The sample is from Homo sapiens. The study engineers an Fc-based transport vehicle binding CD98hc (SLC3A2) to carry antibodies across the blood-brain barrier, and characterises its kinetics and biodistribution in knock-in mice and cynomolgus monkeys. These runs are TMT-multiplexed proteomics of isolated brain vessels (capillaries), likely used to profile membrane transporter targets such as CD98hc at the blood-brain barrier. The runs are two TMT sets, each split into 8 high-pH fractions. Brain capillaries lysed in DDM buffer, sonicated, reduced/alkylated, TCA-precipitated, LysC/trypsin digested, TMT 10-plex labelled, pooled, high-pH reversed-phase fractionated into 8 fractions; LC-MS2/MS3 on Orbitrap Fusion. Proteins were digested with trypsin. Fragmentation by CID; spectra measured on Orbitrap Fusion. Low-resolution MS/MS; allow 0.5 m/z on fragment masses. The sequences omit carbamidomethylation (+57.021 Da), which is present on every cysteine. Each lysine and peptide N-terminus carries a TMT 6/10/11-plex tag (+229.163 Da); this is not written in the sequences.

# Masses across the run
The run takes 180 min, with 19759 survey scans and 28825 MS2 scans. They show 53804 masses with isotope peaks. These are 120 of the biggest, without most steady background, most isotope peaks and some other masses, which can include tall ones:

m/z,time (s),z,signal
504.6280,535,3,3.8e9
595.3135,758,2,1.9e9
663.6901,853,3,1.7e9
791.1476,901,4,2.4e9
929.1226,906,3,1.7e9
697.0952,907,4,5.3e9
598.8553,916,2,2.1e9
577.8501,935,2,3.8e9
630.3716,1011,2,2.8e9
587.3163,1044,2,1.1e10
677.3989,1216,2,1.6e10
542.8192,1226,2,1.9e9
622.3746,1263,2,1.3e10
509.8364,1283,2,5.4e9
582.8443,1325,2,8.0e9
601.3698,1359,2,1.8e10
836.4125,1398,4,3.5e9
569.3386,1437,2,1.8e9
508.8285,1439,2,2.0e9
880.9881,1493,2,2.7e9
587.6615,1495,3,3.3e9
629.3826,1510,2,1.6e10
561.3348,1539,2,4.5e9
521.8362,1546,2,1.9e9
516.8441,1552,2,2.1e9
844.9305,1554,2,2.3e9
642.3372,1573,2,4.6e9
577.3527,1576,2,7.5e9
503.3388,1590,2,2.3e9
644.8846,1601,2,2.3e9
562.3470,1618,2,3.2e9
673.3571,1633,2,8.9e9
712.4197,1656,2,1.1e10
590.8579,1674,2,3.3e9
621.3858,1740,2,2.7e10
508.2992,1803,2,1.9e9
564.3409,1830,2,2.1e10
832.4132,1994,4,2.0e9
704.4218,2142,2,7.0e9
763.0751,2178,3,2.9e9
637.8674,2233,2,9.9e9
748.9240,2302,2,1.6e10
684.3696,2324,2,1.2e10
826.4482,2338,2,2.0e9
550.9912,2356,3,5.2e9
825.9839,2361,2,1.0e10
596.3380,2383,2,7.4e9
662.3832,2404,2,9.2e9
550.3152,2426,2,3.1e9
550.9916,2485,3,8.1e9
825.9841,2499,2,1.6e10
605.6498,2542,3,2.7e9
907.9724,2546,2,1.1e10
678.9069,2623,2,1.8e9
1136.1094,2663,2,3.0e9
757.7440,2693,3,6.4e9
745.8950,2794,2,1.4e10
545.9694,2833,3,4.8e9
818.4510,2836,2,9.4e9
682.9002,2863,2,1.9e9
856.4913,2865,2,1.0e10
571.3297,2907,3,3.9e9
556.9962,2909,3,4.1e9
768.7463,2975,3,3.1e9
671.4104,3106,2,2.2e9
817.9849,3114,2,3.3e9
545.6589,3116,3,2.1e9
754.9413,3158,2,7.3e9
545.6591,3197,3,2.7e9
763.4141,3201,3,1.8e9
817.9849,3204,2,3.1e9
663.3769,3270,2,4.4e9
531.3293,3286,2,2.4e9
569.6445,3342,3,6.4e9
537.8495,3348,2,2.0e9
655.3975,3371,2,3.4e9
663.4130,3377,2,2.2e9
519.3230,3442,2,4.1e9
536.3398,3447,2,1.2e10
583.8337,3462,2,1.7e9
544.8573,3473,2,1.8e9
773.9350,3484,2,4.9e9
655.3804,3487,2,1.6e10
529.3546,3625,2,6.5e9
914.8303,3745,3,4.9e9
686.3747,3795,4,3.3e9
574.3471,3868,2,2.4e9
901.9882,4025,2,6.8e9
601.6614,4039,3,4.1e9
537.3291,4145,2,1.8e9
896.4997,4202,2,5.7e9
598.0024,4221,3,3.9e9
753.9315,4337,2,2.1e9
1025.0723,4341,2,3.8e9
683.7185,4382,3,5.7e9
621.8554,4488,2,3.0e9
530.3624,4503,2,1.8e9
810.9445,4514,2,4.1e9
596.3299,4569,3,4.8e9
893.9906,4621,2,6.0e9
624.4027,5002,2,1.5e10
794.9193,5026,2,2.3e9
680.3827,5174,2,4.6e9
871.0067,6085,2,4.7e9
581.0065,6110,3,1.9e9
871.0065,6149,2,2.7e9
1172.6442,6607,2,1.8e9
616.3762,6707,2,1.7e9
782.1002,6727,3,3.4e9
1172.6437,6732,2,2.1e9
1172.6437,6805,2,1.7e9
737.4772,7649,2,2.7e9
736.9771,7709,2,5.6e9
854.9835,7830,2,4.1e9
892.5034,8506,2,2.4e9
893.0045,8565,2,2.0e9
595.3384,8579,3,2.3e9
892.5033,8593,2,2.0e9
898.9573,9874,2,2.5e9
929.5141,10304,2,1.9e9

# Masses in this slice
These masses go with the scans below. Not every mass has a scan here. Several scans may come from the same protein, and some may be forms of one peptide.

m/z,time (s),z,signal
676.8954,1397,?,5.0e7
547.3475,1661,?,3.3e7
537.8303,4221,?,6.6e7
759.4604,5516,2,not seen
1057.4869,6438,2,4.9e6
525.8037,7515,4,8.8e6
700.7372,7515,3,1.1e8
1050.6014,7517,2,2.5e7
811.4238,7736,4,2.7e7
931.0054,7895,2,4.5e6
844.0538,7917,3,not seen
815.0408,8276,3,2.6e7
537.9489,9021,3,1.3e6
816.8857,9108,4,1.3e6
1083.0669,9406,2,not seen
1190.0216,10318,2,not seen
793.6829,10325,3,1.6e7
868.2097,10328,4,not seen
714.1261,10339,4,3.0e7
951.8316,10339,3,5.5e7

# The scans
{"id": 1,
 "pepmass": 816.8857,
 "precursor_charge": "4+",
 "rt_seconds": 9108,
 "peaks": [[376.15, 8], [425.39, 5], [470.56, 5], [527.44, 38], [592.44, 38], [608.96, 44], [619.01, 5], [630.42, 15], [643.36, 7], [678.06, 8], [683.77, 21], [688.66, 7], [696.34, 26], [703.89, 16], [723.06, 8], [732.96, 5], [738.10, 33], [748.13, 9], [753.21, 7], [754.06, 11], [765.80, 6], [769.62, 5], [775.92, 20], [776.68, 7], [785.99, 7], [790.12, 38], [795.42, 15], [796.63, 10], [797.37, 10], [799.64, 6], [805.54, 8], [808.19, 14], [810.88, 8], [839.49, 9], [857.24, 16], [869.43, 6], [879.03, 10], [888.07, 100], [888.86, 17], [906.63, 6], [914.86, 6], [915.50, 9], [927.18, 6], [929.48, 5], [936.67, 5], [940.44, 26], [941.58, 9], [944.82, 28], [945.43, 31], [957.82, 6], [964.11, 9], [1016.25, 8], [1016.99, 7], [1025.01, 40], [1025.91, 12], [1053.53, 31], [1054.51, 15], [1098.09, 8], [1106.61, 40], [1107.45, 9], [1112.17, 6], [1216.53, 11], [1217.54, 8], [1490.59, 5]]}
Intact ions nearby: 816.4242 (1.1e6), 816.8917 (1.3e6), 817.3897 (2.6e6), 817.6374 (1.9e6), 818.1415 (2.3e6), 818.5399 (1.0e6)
Labelled peaks: 376.15 y1; 425.39 y5(2+); 703.89 y9(2+); 810.88 y11(2+); 839.49 y12(2+); 888.07 y13(2+); 592.44 y13(3+); 945.43 y14(2+); 630.42 y14(3+); 1025.01 y15(2+); 683.77 y15(3+); 1106.61 y16(2+); 738.10 y16(3+); 775.92 y17(3+); 857.24 y19(3+); 696.34 b4; 940.44 b6; 1053.53 b7; 527.44 b7(2+); 1216.53 b8; 608.96 b8(2+); 1490.59 b10; 879.03 y13-18(2+); 941.58 b6 M+1; 1054.51 b7 M+1; 1217.54 b8 M+1
Likeliest peptide: FSTMPFLYCNPGDVCYYASRN(deam)DK
Certainty: probable
Protein: Collagen alpha-2(IV) chain (COL4A2, P08572)

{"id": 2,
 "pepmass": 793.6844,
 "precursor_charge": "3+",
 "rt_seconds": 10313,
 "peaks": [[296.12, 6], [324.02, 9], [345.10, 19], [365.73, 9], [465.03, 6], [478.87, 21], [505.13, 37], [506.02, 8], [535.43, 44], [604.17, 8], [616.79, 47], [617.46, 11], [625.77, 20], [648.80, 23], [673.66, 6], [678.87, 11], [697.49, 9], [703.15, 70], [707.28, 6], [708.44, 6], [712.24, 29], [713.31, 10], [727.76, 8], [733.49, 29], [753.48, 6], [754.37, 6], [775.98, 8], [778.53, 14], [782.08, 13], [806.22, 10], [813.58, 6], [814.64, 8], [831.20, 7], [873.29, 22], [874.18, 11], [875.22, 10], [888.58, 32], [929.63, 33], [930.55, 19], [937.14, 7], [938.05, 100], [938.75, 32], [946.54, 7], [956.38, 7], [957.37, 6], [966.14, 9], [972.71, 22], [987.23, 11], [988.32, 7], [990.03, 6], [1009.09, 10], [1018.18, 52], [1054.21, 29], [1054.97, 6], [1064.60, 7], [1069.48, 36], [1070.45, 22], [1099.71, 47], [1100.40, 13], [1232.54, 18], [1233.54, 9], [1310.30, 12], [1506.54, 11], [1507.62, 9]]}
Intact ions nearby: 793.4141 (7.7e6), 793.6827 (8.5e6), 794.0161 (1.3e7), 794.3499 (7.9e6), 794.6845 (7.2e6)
Labelled peaks: 345.10 y2; 505.13 y3; 604.17 y4; 873.29 y7; 987.23 y8; 1310.30 y10; 712.24 b4; 956.38 b6; 478.87 b6(2+); 1069.48 b7; 535.43 b7(2+); 1232.54 b8; 616.79 b8(2+); 1506.54 b10; 888.58 b13(2+); 938.05 b14(2+); 1018.18 b15(2+); 1099.71 b16(2+); 1009.09 b15-18(2+); 506.02 y3 M+1; 713.31 b4 M+1; 874.18 y7 M+1; 957.37 b6 M+1; 988.32 y8 M+1; 1070.45 b7 M+1; 1233.54 b8 M+1; 1507.62 b10 M+1
Likeliest peptide: FSTM(ox)PFLYCNPGDVCYY
Certainty: probable
Alternative assignments: FSTMP(ox)FLYCNPGDVCYY - unlikely
Protein: Collagen alpha-2(IV) chain (COL4A2, P08572)

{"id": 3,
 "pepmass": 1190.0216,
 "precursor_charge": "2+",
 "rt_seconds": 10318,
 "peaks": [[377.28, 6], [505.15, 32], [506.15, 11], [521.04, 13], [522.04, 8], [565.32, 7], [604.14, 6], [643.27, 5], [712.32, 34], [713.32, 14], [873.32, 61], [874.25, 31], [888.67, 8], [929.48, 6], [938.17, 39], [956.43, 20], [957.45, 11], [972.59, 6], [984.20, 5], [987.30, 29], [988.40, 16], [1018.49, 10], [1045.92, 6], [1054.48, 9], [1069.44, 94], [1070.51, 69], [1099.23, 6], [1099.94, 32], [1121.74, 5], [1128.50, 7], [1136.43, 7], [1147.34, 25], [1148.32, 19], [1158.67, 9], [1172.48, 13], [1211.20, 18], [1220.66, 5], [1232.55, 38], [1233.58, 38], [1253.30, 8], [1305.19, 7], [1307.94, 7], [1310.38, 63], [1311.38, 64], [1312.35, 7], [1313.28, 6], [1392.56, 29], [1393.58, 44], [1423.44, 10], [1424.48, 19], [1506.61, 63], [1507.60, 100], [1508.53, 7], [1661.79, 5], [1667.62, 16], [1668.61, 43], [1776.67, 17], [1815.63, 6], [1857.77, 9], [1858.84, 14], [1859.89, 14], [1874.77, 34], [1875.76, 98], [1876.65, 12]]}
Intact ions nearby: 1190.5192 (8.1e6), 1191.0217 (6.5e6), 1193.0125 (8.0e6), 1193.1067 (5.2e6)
The same neutral mass as scan 2, at another charge and at about the same time. Recurring here: scan 2's b7, b8, b10, y3, y4, y7, y8 and y10.
Labelled peaks: 505.15 y3; 604.14 y4; 873.32 y7; 987.30 y8; 1147.34 y9; 1310.38 y10; 1423.44 y11; 1667.62 y13; 377.28 b1; 565.32 b3; 712.32 b4; 956.43 b6; 1069.44 b7; 1232.55 b8; 1392.56 b9; 1506.61 b10; 1874.77 b14; 1857.77 b14-17; 506.15 y3 M+1; 713.32 b4 M+1; 874.25 y7 M+1; 957.45 b6 M+1; 988.40 y8 M+1; 1070.51 b7 M+1; 1148.32 y9 M+1; 1311.38 y10 M+1
Likeliest peptide: FSTM(ox)PFLYCNPGDVCYY
Certainty: confident
Protein: Collagen alpha-2(IV) chain (COL4A2, P08572)

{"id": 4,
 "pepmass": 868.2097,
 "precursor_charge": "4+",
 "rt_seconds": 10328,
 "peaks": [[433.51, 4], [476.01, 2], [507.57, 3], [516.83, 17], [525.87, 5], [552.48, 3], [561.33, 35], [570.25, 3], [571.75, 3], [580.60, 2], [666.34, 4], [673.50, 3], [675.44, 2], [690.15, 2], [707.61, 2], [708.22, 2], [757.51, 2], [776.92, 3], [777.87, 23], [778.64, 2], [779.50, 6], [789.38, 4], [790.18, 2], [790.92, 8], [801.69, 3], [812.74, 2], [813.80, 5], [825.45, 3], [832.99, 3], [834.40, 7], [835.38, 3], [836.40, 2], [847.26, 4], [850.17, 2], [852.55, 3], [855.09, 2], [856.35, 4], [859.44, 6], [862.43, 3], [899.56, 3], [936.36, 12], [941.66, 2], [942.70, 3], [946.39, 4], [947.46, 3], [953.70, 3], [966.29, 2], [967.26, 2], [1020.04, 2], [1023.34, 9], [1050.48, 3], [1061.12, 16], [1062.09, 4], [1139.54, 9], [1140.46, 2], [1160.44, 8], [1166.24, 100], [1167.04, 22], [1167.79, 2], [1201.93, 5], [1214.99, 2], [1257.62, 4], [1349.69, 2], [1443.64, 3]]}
Labelled peaks: 1166.24 y18(2+); 777.87 y18(3+); 1201.93 y19(2+); 666.34 b3; 779.50 b4; 1139.54 b8; 1050.48 b7-18; 561.33 b8-18(2+); 1061.12 y16(2+) or b17(2+); 1140.46 b8 M+1
Likeliest peptide: SYWLSTTAPLPMM(ox)PVAEDEIKPYISR
Certainty: likely
Alternative assignments: SYWLSTTAPLPM(ox)MPVAEDEIKPYISR - unlikely
Protein: Collagen alpha-2(IV) chain (COL4A2, P08572)

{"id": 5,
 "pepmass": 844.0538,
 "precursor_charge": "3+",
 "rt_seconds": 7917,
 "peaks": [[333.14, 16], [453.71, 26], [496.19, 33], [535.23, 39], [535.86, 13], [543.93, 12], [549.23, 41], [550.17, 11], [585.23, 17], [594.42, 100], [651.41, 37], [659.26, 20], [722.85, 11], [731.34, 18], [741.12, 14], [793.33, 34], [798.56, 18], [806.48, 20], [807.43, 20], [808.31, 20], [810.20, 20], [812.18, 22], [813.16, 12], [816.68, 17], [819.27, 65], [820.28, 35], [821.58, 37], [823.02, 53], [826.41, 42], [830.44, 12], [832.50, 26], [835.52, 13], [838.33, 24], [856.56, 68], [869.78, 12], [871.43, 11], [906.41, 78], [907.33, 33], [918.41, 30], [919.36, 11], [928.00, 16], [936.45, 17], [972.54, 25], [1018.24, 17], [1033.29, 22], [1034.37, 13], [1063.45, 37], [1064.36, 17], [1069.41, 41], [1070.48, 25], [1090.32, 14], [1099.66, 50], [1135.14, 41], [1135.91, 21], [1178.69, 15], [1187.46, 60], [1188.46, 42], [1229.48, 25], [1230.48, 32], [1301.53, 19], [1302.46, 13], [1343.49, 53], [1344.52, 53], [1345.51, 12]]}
Labelled peaks: 333.14 y3; 496.19 y4; 659.26 y5; 819.27 y6; 918.41 y7; 1033.29 y8; 1090.32 y9; 1187.46 y10; 594.42 y10(2+); 1301.53 y11; 651.41 y11(2+); 731.34 y12(2+); 869.78 y14(2+); 549.23 b3; 793.33 b5; 906.41 b6; 1069.41 b7; 1229.48 b8; 1343.49 b9; 856.56 b13(2+); 936.45 b14(2+); 1099.66 b16(2+); 1135.14 b17(2+); 1178.69 b18(2+); 585.23 y10-18(2+); 838.33 parent-18(3+); 550.17 b3 M+1; 820.28 y6 M+1; 907.33 b6 M+1; 919.36 y7 M+1; 1034.37 y8 M+1; 1070.48 b7 M+1; 1188.46 y10 M+1; 1302.46 y11 M+1; 1344.52 b9 M+1
Likeliest peptide: STMPFLYCNPGDVCYYASR
Certainty: confident
Protein: Collagen alpha-2(IV) chain (COL4A2, P08572)

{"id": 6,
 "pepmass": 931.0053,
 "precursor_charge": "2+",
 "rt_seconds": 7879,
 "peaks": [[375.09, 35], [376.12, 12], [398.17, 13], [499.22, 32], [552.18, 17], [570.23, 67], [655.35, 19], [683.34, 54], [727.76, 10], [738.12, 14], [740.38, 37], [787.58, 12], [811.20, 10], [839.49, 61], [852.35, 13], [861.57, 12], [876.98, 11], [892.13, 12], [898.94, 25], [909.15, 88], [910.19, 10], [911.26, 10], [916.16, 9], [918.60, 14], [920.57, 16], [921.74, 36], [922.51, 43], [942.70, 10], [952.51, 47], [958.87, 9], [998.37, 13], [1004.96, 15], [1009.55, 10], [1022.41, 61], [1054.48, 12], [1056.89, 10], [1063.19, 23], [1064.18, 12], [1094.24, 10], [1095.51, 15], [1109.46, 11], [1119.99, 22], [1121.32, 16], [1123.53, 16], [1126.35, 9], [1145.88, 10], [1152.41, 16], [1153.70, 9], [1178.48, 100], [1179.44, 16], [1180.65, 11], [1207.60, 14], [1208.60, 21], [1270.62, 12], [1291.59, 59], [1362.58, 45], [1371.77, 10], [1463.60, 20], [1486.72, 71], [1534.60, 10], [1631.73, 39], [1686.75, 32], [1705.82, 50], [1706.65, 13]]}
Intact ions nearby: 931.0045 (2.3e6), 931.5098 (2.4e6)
Labelled peaks: 375.09 y3; 738.12 y6; 852.35 y7; 909.15 y8; 1022.41 y9; 1178.48 y11; 1291.59 y12; 1362.58 y13; 1463.60 y14; 1534.60 y15; 398.17 b2; 499.22 b3; 570.23 b4; 683.34 b5; 740.38 b6; 839.49 b7; 952.51 b8; 1009.55 b9; 1123.53 b10; 1270.62 b11; 1371.77 b12; 1486.72 b13; 1686.75 b15; 655.35 a5; 552.18 b4-18 or y10-18(2+); 921.74 parent-18(2+); 376.12 y3 M+1; 910.19 y8 M+1; 1179.44 y11 M+1
Likeliest peptide: PATAIGVIGNFTDAER
Certainty: confident
Protein: Kinesin-1 heavy chain (KIF5B, P33176)

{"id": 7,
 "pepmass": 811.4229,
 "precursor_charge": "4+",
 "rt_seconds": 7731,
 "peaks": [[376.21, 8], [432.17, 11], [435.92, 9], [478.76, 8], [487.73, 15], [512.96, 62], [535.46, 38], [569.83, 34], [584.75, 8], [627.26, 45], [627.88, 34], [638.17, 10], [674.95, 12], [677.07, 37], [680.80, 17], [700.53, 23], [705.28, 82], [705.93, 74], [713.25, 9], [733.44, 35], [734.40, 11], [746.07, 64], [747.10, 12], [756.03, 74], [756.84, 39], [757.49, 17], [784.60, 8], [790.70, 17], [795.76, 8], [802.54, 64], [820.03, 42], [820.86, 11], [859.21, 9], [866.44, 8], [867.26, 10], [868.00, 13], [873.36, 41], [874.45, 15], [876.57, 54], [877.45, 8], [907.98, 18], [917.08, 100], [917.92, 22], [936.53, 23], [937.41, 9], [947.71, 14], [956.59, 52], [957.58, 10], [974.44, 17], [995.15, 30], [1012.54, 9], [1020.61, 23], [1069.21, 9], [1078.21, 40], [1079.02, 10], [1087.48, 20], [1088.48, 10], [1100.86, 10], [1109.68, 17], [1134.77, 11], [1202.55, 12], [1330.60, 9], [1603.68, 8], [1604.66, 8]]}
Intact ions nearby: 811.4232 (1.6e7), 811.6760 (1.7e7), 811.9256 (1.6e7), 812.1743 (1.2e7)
Labelled peaks: 376.21 y1; 733.44 y4; 435.92 y5(2+); 512.96 y7(2+); 569.83 y8(2+); 627.26 y9(2+); 677.07 y10(2+); 705.28 y11(2+); 756.03 y12(2+); 820.03 y13(2+); 876.57 y14(2+); 584.75 y14(3+); 956.59 y15(2+); 638.17 y15(3+); 1020.61 y16(2+); 680.80 y16(3+); 1078.21 y17(2+); 1134.77 y18(2+); 790.70 y19(3+); 432.17 b2; 873.36 b6; 974.44 b7; 487.73 b7(2+); 1087.48 b8; 1202.55 b9; 1330.60 b10; 1603.68 b12; 802.54 b12(2+); 866.44 b13(2+); 917.08 b14(2+); 995.15 b16(2+); 1109.68 b18(2+); 907.98 b14-18(2+); 936.53 b15-18(2+); 734.40 y4 M+1; 874.45 b6 M+1; 1088.48 b8 M+1; 1604.66 b12 M+1
Likeliest peptide: TTPTGWTLDQCIQTGVDNPGHPFIK picked at isotope +1
Certainty: probable
Protein: Creatine kinase U-type, mitochondrial (CKMT1A, P12532)

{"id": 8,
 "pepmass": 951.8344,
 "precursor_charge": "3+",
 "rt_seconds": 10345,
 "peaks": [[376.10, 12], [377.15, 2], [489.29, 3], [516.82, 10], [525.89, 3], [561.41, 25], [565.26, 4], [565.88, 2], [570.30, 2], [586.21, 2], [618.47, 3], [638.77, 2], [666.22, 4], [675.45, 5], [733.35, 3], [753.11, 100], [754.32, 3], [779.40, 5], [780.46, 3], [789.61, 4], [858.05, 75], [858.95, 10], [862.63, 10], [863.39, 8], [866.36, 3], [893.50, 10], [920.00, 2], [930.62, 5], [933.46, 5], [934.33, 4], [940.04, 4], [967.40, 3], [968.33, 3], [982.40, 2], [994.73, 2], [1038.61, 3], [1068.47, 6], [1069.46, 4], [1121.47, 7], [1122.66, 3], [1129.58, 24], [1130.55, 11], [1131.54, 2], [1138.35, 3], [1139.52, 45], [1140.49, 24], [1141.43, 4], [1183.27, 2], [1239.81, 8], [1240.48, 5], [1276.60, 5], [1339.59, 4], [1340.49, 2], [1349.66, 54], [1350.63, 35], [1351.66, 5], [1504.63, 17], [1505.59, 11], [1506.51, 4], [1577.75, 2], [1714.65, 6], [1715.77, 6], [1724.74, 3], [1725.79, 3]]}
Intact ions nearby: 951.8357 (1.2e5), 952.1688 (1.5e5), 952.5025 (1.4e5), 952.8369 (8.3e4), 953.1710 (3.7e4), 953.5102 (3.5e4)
Labelled peaks: 376.10 y1; 489.29 y2; 618.47 y3; 733.35 y4; 933.46 y6; 516.82 y7(2+); 1129.58 y8; 565.26 y8(2+); 1276.60 y9; 638.77 y9(2+); 1504.63 y11; 753.11 y11(2+); 858.05 y13(2+); 893.50 y14(2+); 779.40 b4; 866.36 b5; 967.40 b6; 1068.47 b7; 1139.52 b8; 1349.66 b10; 675.45 b10(2+); 1577.75 b12; 1724.74 b13; 1121.47 b8-18; 561.41 b8-18(2+); 862.63 b13(2+) or y5; 377.15 y1 M+1; 1069.46 b7 M+1; 1122.66 b8-18 M+1; 1130.55 y8 M+1; 1140.49 b8 M+1; 1350.63 b10 M+1; 1505.59 y11 M+1; 1725.79 b13 M+1
Likeliest peptide: SYWLSTTAPLPMM(ox)PVAEDEIK
Certainty: confident
Protein: Collagen alpha-2(IV) chain (COL4A2, P08572)

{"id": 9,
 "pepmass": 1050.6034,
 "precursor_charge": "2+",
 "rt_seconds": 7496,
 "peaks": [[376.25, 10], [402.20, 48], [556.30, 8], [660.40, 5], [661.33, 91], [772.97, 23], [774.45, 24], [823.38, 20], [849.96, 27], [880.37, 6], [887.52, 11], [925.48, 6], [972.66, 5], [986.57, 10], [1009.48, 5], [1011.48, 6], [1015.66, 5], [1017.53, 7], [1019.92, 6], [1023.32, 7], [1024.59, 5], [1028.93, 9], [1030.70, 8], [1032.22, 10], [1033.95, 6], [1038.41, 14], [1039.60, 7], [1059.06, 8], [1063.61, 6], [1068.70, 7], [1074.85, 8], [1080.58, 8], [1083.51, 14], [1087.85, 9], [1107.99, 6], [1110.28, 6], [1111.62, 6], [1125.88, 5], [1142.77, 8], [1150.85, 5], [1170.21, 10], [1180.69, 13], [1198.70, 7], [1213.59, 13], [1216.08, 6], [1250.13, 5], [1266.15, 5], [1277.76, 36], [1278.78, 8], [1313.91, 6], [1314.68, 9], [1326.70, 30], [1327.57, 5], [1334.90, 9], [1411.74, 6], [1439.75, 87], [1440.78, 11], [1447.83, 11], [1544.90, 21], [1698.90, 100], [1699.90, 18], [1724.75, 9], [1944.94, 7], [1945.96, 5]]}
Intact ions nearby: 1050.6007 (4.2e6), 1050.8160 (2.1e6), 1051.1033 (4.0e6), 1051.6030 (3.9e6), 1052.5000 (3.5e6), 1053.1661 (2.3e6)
Labelled peaks: 376.25 y1; 661.33 y4; 774.45 y5; 887.52 y6; 986.57 y7; 1083.51 y8; 1180.69 y9; 1277.76 y10; 1334.90 y11; 1447.83 y12; 1544.90 y13; 772.97 y13(2+); 1698.90 y15; 849.96 y15(2+); 402.20 b2; 556.30 b4; 823.38 b7; 1017.53 b9; 1213.59 b11; 1326.70 b12; 1439.75 b13; 1724.75 b16; 1411.74 a13; 1278.78 y10 M+1; 1327.57 b12 M+1; 1440.78 b13 M+1; 1699.90 y15 M+1
Likeliest peptide: GDPGPP(ox)GPPPVILPGMK
Certainty: probable
Protein: Collagen alpha-2(IV) chain (COL4A2, P08572)

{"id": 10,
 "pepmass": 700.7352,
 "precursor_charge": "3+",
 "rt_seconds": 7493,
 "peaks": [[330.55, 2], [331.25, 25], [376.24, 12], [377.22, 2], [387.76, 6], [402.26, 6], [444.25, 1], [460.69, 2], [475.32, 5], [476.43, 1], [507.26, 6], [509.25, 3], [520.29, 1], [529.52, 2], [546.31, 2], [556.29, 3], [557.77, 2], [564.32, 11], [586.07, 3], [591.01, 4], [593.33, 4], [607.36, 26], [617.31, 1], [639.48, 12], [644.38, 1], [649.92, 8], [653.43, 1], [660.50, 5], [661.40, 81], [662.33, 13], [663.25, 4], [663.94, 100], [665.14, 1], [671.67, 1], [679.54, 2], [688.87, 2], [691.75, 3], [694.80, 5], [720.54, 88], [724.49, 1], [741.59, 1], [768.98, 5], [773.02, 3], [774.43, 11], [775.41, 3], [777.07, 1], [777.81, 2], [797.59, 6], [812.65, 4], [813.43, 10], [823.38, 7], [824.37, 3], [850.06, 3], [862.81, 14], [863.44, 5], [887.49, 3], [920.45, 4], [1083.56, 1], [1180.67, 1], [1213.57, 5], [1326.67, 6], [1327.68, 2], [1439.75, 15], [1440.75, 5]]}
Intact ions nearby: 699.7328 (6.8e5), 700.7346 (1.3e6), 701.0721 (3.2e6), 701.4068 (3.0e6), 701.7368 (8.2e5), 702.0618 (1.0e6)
Same neutral mass as scan 9, at another charge and at about the same time. Shared peaks include that scan's b13, y1, y4, y5, y6, y9, y13(2+) and y15(2+).
Labelled peaks: 376.24 y1; 507.26 y2; 564.32 y3; 661.40 y4; 331.25 y4(2+); 774.43 y5; 387.76 y5(2+); 887.49 y6; 1180.67 y9; 591.01 y9(2+); 639.48 y10(2+); 773.02 y13(2+); 850.06 y15(2+); 402.26 b2; 556.29 b4; 823.38 b7; 920.45 b8; 509.25 b9(2+); 557.77 b10(2+); 1213.57 b11; 607.36 b11(2+); 1326.67 b12; 663.94 b12(2+); 1439.75 b13; 720.54 b13(2+); 768.98 b14(2+); 797.59 b15(2+); 862.81 b16(2+); 694.80 parent-18(3+); 377.22 y1 M+1; 662.33 y4 M+1; 775.41 y5 M+1; 824.37 b7 M+1; 1327.68 b12 M+1; 1440.75 b13 M+1
Likeliest peptide: GDPGPP(ox)GPPPVILPGMK
Certainty: likely
Protein: Collagen alpha-2(IV) chain (COL4A2, P08572), if the peptide is right

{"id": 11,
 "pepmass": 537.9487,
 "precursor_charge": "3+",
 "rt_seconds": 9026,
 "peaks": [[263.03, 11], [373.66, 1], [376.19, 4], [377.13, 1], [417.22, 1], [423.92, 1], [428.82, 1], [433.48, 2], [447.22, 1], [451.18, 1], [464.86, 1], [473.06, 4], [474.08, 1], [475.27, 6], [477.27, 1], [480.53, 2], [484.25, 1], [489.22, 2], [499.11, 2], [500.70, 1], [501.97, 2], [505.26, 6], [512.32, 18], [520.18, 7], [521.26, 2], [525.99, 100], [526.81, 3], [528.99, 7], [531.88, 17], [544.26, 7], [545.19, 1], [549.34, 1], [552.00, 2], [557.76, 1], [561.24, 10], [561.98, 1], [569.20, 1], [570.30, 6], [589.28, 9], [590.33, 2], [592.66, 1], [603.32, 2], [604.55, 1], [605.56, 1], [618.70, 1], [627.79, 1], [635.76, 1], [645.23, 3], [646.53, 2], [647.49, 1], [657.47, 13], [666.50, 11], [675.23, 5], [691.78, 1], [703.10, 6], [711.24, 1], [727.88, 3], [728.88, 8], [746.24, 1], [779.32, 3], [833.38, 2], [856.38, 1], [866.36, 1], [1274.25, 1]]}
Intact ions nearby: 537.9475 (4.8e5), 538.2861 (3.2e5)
Relative to scan 8, the neutral mass is about 1241.66 Da lighter. Shared peaks include scan 8's b4 and b10(2+). Moved by the same mass: that scan's y11 to 263.03 (y2 here).
Labelled peaks: 263.03 y2; 376.19 y3; 473.06 y4; 544.26 y5; 645.23 y6; 833.38 y8; 779.32 b4; 570.30 b8(2+); 675.23 b10(2+); 475.27 b6-18(2+); 525.99 b7-18(2+); 561.24 b8-18(2+); 666.50 b10-18(2+); 531.88 parent-18(3+); 377.13 y3 M+1; 474.08 y4 M+1; 545.19 y5 M+1
Likeliest peptide: SYWLSTTAPLPM(ox)
Certainty: likely
Alternative assignments: SYWLSTTAPIPM(ox) - unlikely; SYWLSTTAPIP(ox)M - unlikely
Protein: Collagen alpha-2(IV) chain (COL4A2, P08572) (or a close relative)

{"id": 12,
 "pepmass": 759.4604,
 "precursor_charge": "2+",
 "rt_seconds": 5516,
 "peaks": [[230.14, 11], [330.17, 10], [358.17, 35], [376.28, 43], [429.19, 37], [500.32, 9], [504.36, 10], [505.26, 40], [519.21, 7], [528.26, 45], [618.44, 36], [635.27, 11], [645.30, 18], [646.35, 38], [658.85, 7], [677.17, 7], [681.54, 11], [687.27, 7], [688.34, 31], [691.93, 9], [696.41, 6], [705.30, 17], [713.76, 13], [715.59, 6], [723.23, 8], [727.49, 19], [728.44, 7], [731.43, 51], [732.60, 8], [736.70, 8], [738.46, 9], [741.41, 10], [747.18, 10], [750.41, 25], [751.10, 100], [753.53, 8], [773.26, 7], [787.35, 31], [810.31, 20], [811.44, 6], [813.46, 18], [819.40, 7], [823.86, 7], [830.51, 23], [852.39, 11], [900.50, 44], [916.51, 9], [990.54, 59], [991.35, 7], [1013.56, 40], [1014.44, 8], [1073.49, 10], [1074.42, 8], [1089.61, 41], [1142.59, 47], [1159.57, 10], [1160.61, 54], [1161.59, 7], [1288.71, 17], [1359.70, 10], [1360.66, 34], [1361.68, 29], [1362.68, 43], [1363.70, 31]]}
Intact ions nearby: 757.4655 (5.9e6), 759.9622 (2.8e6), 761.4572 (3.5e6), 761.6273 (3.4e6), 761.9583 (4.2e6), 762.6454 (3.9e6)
Labelled peaks: 376.28 y1; 505.26 y2; 618.44 y3; 731.43 y4; 830.51 y5; 990.54 y6; 1089.61 y7; 1160.61 y8; 358.17 b1; 429.19 b2; 528.26 b3; 688.34 b4; 787.35 b5; 900.50 b6; 1013.56 b7; 1142.59 b8; 813.46 y5-17; 330.17 a1; 500.32 a3; 750.41 parent-18(2+); 732.60 y4 M+1; 991.35 y6 M+1; 1014.44 b7 M+1; 1161.59 y8 M+1
Likeliest peptide: QAVCVLIEK
Certainty: confident
Protein: Tubulin-specific chaperone D (TBCD, Q9BTW9)

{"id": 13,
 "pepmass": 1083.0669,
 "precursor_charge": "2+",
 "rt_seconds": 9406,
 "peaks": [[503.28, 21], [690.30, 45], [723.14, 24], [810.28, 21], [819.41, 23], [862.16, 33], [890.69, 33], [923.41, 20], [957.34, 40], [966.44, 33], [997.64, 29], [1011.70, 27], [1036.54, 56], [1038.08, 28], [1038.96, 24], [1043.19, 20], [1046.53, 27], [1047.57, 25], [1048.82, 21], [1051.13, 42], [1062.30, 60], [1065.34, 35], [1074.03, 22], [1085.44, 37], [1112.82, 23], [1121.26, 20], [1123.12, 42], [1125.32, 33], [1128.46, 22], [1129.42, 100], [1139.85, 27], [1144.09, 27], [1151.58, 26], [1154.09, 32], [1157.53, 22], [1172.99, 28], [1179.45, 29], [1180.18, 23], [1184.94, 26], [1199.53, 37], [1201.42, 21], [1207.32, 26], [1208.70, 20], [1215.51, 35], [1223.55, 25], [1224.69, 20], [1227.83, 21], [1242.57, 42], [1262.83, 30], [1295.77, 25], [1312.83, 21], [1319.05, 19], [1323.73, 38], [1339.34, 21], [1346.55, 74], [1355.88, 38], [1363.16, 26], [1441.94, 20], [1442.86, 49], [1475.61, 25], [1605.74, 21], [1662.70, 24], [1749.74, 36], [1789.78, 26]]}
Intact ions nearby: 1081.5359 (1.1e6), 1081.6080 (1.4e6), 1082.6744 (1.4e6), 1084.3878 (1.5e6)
Labelled peaks: 690.30 y4; 819.41 y5; 966.44 y6; 1129.42 y7; 1242.57 y8; 1355.88 y9; 1442.86 y10; 1605.74 y11; 1662.70 y12; 1749.74 y13; 503.28 b2; 723.14 b4; 810.28 b5; 923.41 b6; 1036.54 b7; 1199.53 b8; 1346.55 b9; 1475.61 b10; 1789.78 b13; 1074.03 parent-18(2+)
Likeliest peptide: WSGYSLLYFEGQEK
Certainty: confident
Protein: Collagen alpha-2(IV) chain (COL4A2, P08572)

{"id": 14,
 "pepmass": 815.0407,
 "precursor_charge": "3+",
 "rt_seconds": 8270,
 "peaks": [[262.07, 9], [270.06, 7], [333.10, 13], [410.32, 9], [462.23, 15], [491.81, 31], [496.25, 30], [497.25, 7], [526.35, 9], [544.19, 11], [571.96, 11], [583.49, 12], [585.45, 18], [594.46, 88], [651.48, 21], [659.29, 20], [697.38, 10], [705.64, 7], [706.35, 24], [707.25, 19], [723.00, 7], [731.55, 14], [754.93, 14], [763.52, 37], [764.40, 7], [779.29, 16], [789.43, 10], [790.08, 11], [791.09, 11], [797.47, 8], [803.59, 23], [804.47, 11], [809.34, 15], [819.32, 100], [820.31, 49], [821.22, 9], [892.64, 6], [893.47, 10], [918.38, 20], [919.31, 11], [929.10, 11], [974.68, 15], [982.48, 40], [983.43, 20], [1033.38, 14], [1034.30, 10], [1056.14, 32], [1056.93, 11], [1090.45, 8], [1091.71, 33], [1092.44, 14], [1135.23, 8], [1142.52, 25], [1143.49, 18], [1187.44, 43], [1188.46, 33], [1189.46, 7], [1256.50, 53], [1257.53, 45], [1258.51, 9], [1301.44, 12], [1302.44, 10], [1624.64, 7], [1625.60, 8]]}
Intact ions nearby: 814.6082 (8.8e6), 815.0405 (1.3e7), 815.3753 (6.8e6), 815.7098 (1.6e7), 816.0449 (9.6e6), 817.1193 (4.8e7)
Against scan 5, the neutral mass is about 87.04 Da lighter. The peaks in common include that scan's y7, y8, y9, y10, y10(2+), y11, y11(2+) and y12(2+). Shifted by that mass: scan 5's b3 to 462.23 (b2 here), b5 to 706.35 (b4 here), b7 to 982.48 (b6 here), b8 to 1142.52 (b7 here), b9 to 1256.50 (b8 here).
Labelled peaks: 262.07 y2; 333.10 y3; 496.25 y4; 659.29 y5; 819.32 y6; 918.38 y7; 1033.38 y8; 1090.45 y9; 1187.44 y10; 594.46 y10(2+); 1301.44 y11; 651.48 y11(2+); 731.55 y12(2+); 1624.64 y13; 462.23 b2; 706.35 b4; 982.48 b6; 491.81 b6(2+); 1142.52 b7; 571.96 b7(2+); 1256.50 b8; 705.64 b10(2+); 763.52 b11(2+); 974.68 b14(2+); 1056.14 b15(2+); 1091.71 b16(2+); 1135.23 b17(2+); 585.45 y10-18(2+); 723.00 y12-17(2+); 410.32 y6(2+) or b5(2+); 809.34 parent-18(3+); 497.25 y4 M+1; 820.31 y6 M+1; 919.31 y7 M+1; 983.43 b6 M+1; 1034.30 y8 M+1; 1143.49 b7 M+1; 1188.46 y10 M+1; 1257.53 b8 M+1; 1302.44 y11 M+1; 1625.60 y13 M+1
Likeliest peptide: TMPFLYCNPGDVCYYASR
Certainty: confident
Protein: Collagen alpha-2(IV) chain (COL4A2, P08572)

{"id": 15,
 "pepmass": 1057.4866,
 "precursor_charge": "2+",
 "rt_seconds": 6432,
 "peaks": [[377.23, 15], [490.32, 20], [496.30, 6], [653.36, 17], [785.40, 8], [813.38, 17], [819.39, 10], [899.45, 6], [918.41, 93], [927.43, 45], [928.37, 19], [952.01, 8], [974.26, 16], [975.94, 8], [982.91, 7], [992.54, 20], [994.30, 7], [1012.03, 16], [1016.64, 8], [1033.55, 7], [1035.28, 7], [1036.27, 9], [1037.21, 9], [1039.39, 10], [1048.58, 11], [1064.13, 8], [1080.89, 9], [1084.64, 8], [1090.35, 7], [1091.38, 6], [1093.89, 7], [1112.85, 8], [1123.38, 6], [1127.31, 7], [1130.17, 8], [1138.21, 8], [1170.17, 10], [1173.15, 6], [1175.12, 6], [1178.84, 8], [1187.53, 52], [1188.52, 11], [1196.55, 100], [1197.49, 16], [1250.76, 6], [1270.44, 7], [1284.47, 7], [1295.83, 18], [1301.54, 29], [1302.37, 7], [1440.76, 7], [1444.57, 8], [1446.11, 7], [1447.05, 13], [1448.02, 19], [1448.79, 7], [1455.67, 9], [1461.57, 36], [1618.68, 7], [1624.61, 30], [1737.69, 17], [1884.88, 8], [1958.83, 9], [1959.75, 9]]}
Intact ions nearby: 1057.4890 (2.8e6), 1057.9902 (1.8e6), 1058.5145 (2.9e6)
Against scan 14, this peptide measures about 329.14 Da lighter. The peaks in common include scan 14's y4, y6, y7, y8, y9, y10, y11 and y13. Moved by the same mass: scan 14's b4 to 377.23 (b1 here), b6 to 653.36 (b3 here), b7 to 813.38 (b4 here), b8 to 927.43 (b5 here).
Labelled peaks: 496.30 y4; 819.39 y6; 918.41 y7; 1033.55 y8; 1090.35 y9; 1187.53 y10; 1301.54 y11; 1461.57 y12; 1624.61 y13; 1737.69 y14; 377.23 b1; 490.32 b2; 653.36 b3; 813.38 b4; 927.43 b5; 1196.55 b8; 1455.67 b10; 1618.68 b11; 1284.47 y11-17; 1444.57 y12-17; 785.40 a4; 899.45 a5; 1048.58 parent-18(2+); 928.37 b5 M+1; 1091.38 y9 M+1; 1188.52 y10 M+1; 1197.49 b8 M+1; 1302.37 y11 M+1
Likeliest peptide: FLYCNPGDVCYYASR
Certainty: confident
Protein: Collagen alpha-2(IV) chain (COL4A2, P08572)

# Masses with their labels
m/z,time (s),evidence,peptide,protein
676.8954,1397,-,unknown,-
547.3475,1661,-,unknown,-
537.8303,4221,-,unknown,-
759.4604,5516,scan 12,QAVCVLIEK,TBCD
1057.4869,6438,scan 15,FLYCNPGDVCYYASR,COL4A2
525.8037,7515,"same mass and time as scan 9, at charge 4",GDPGPP(ox)GPPPVILPGMK,COL4A2
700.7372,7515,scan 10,GDPGPP(ox)GPPPVILPGMK (uncertain),"COL4A2, if the peptide is right"
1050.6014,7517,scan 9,GDPGPP(ox)GPPPVILPGMK,COL4A2
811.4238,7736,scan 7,TTPTGWTLDQCIQTGVDNPGHPFIK picked at isotope +1,CKMT1A
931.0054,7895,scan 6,PATAIGVIGNFTDAER,KIF5B
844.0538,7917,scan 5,STMPFLYCNPGDVCYYASR,COL4A2
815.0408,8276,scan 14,TMPFLYCNPGDVCYYASR,COL4A2
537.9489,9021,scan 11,SYWLSTTAPLPM(ox) (site uncertain),COL4A2 (or a close relative)
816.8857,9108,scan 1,FSTMPFLYCNPGDVCYYASRN(deam)DK,COL4A2
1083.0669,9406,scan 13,WSGYSLLYFEGQEK,COL4A2
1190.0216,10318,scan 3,FSTM(ox)PFLYCNPGDVCYY,COL4A2
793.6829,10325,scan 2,FSTM(ox)PFLYCNPGDVCYY (site uncertain),COL4A2
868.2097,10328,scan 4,SYWLSTTAPLPMM(ox)PVAEDEIKPYISR (site uncertain),COL4A2
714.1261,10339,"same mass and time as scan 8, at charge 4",SYWLSTTAPLPMM(ox)PVAEDEIK,COL4A2
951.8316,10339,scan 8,SYWLSTTAPLPMM(ox)PVAEDEIK,COL4A2

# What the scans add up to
- Scans 1, 2, 3, 4, 5, 8, 9, 11, 13, 14 and 15: 10 peptides of Collagen alpha-2(IV) chain (COL4A2, P08572). These scans cover residues 971-987, 1512-1525 and 1541-1589 of its 1712 residues. 1 of the peptides could also come from a close relative. Scan 10 may belong here too.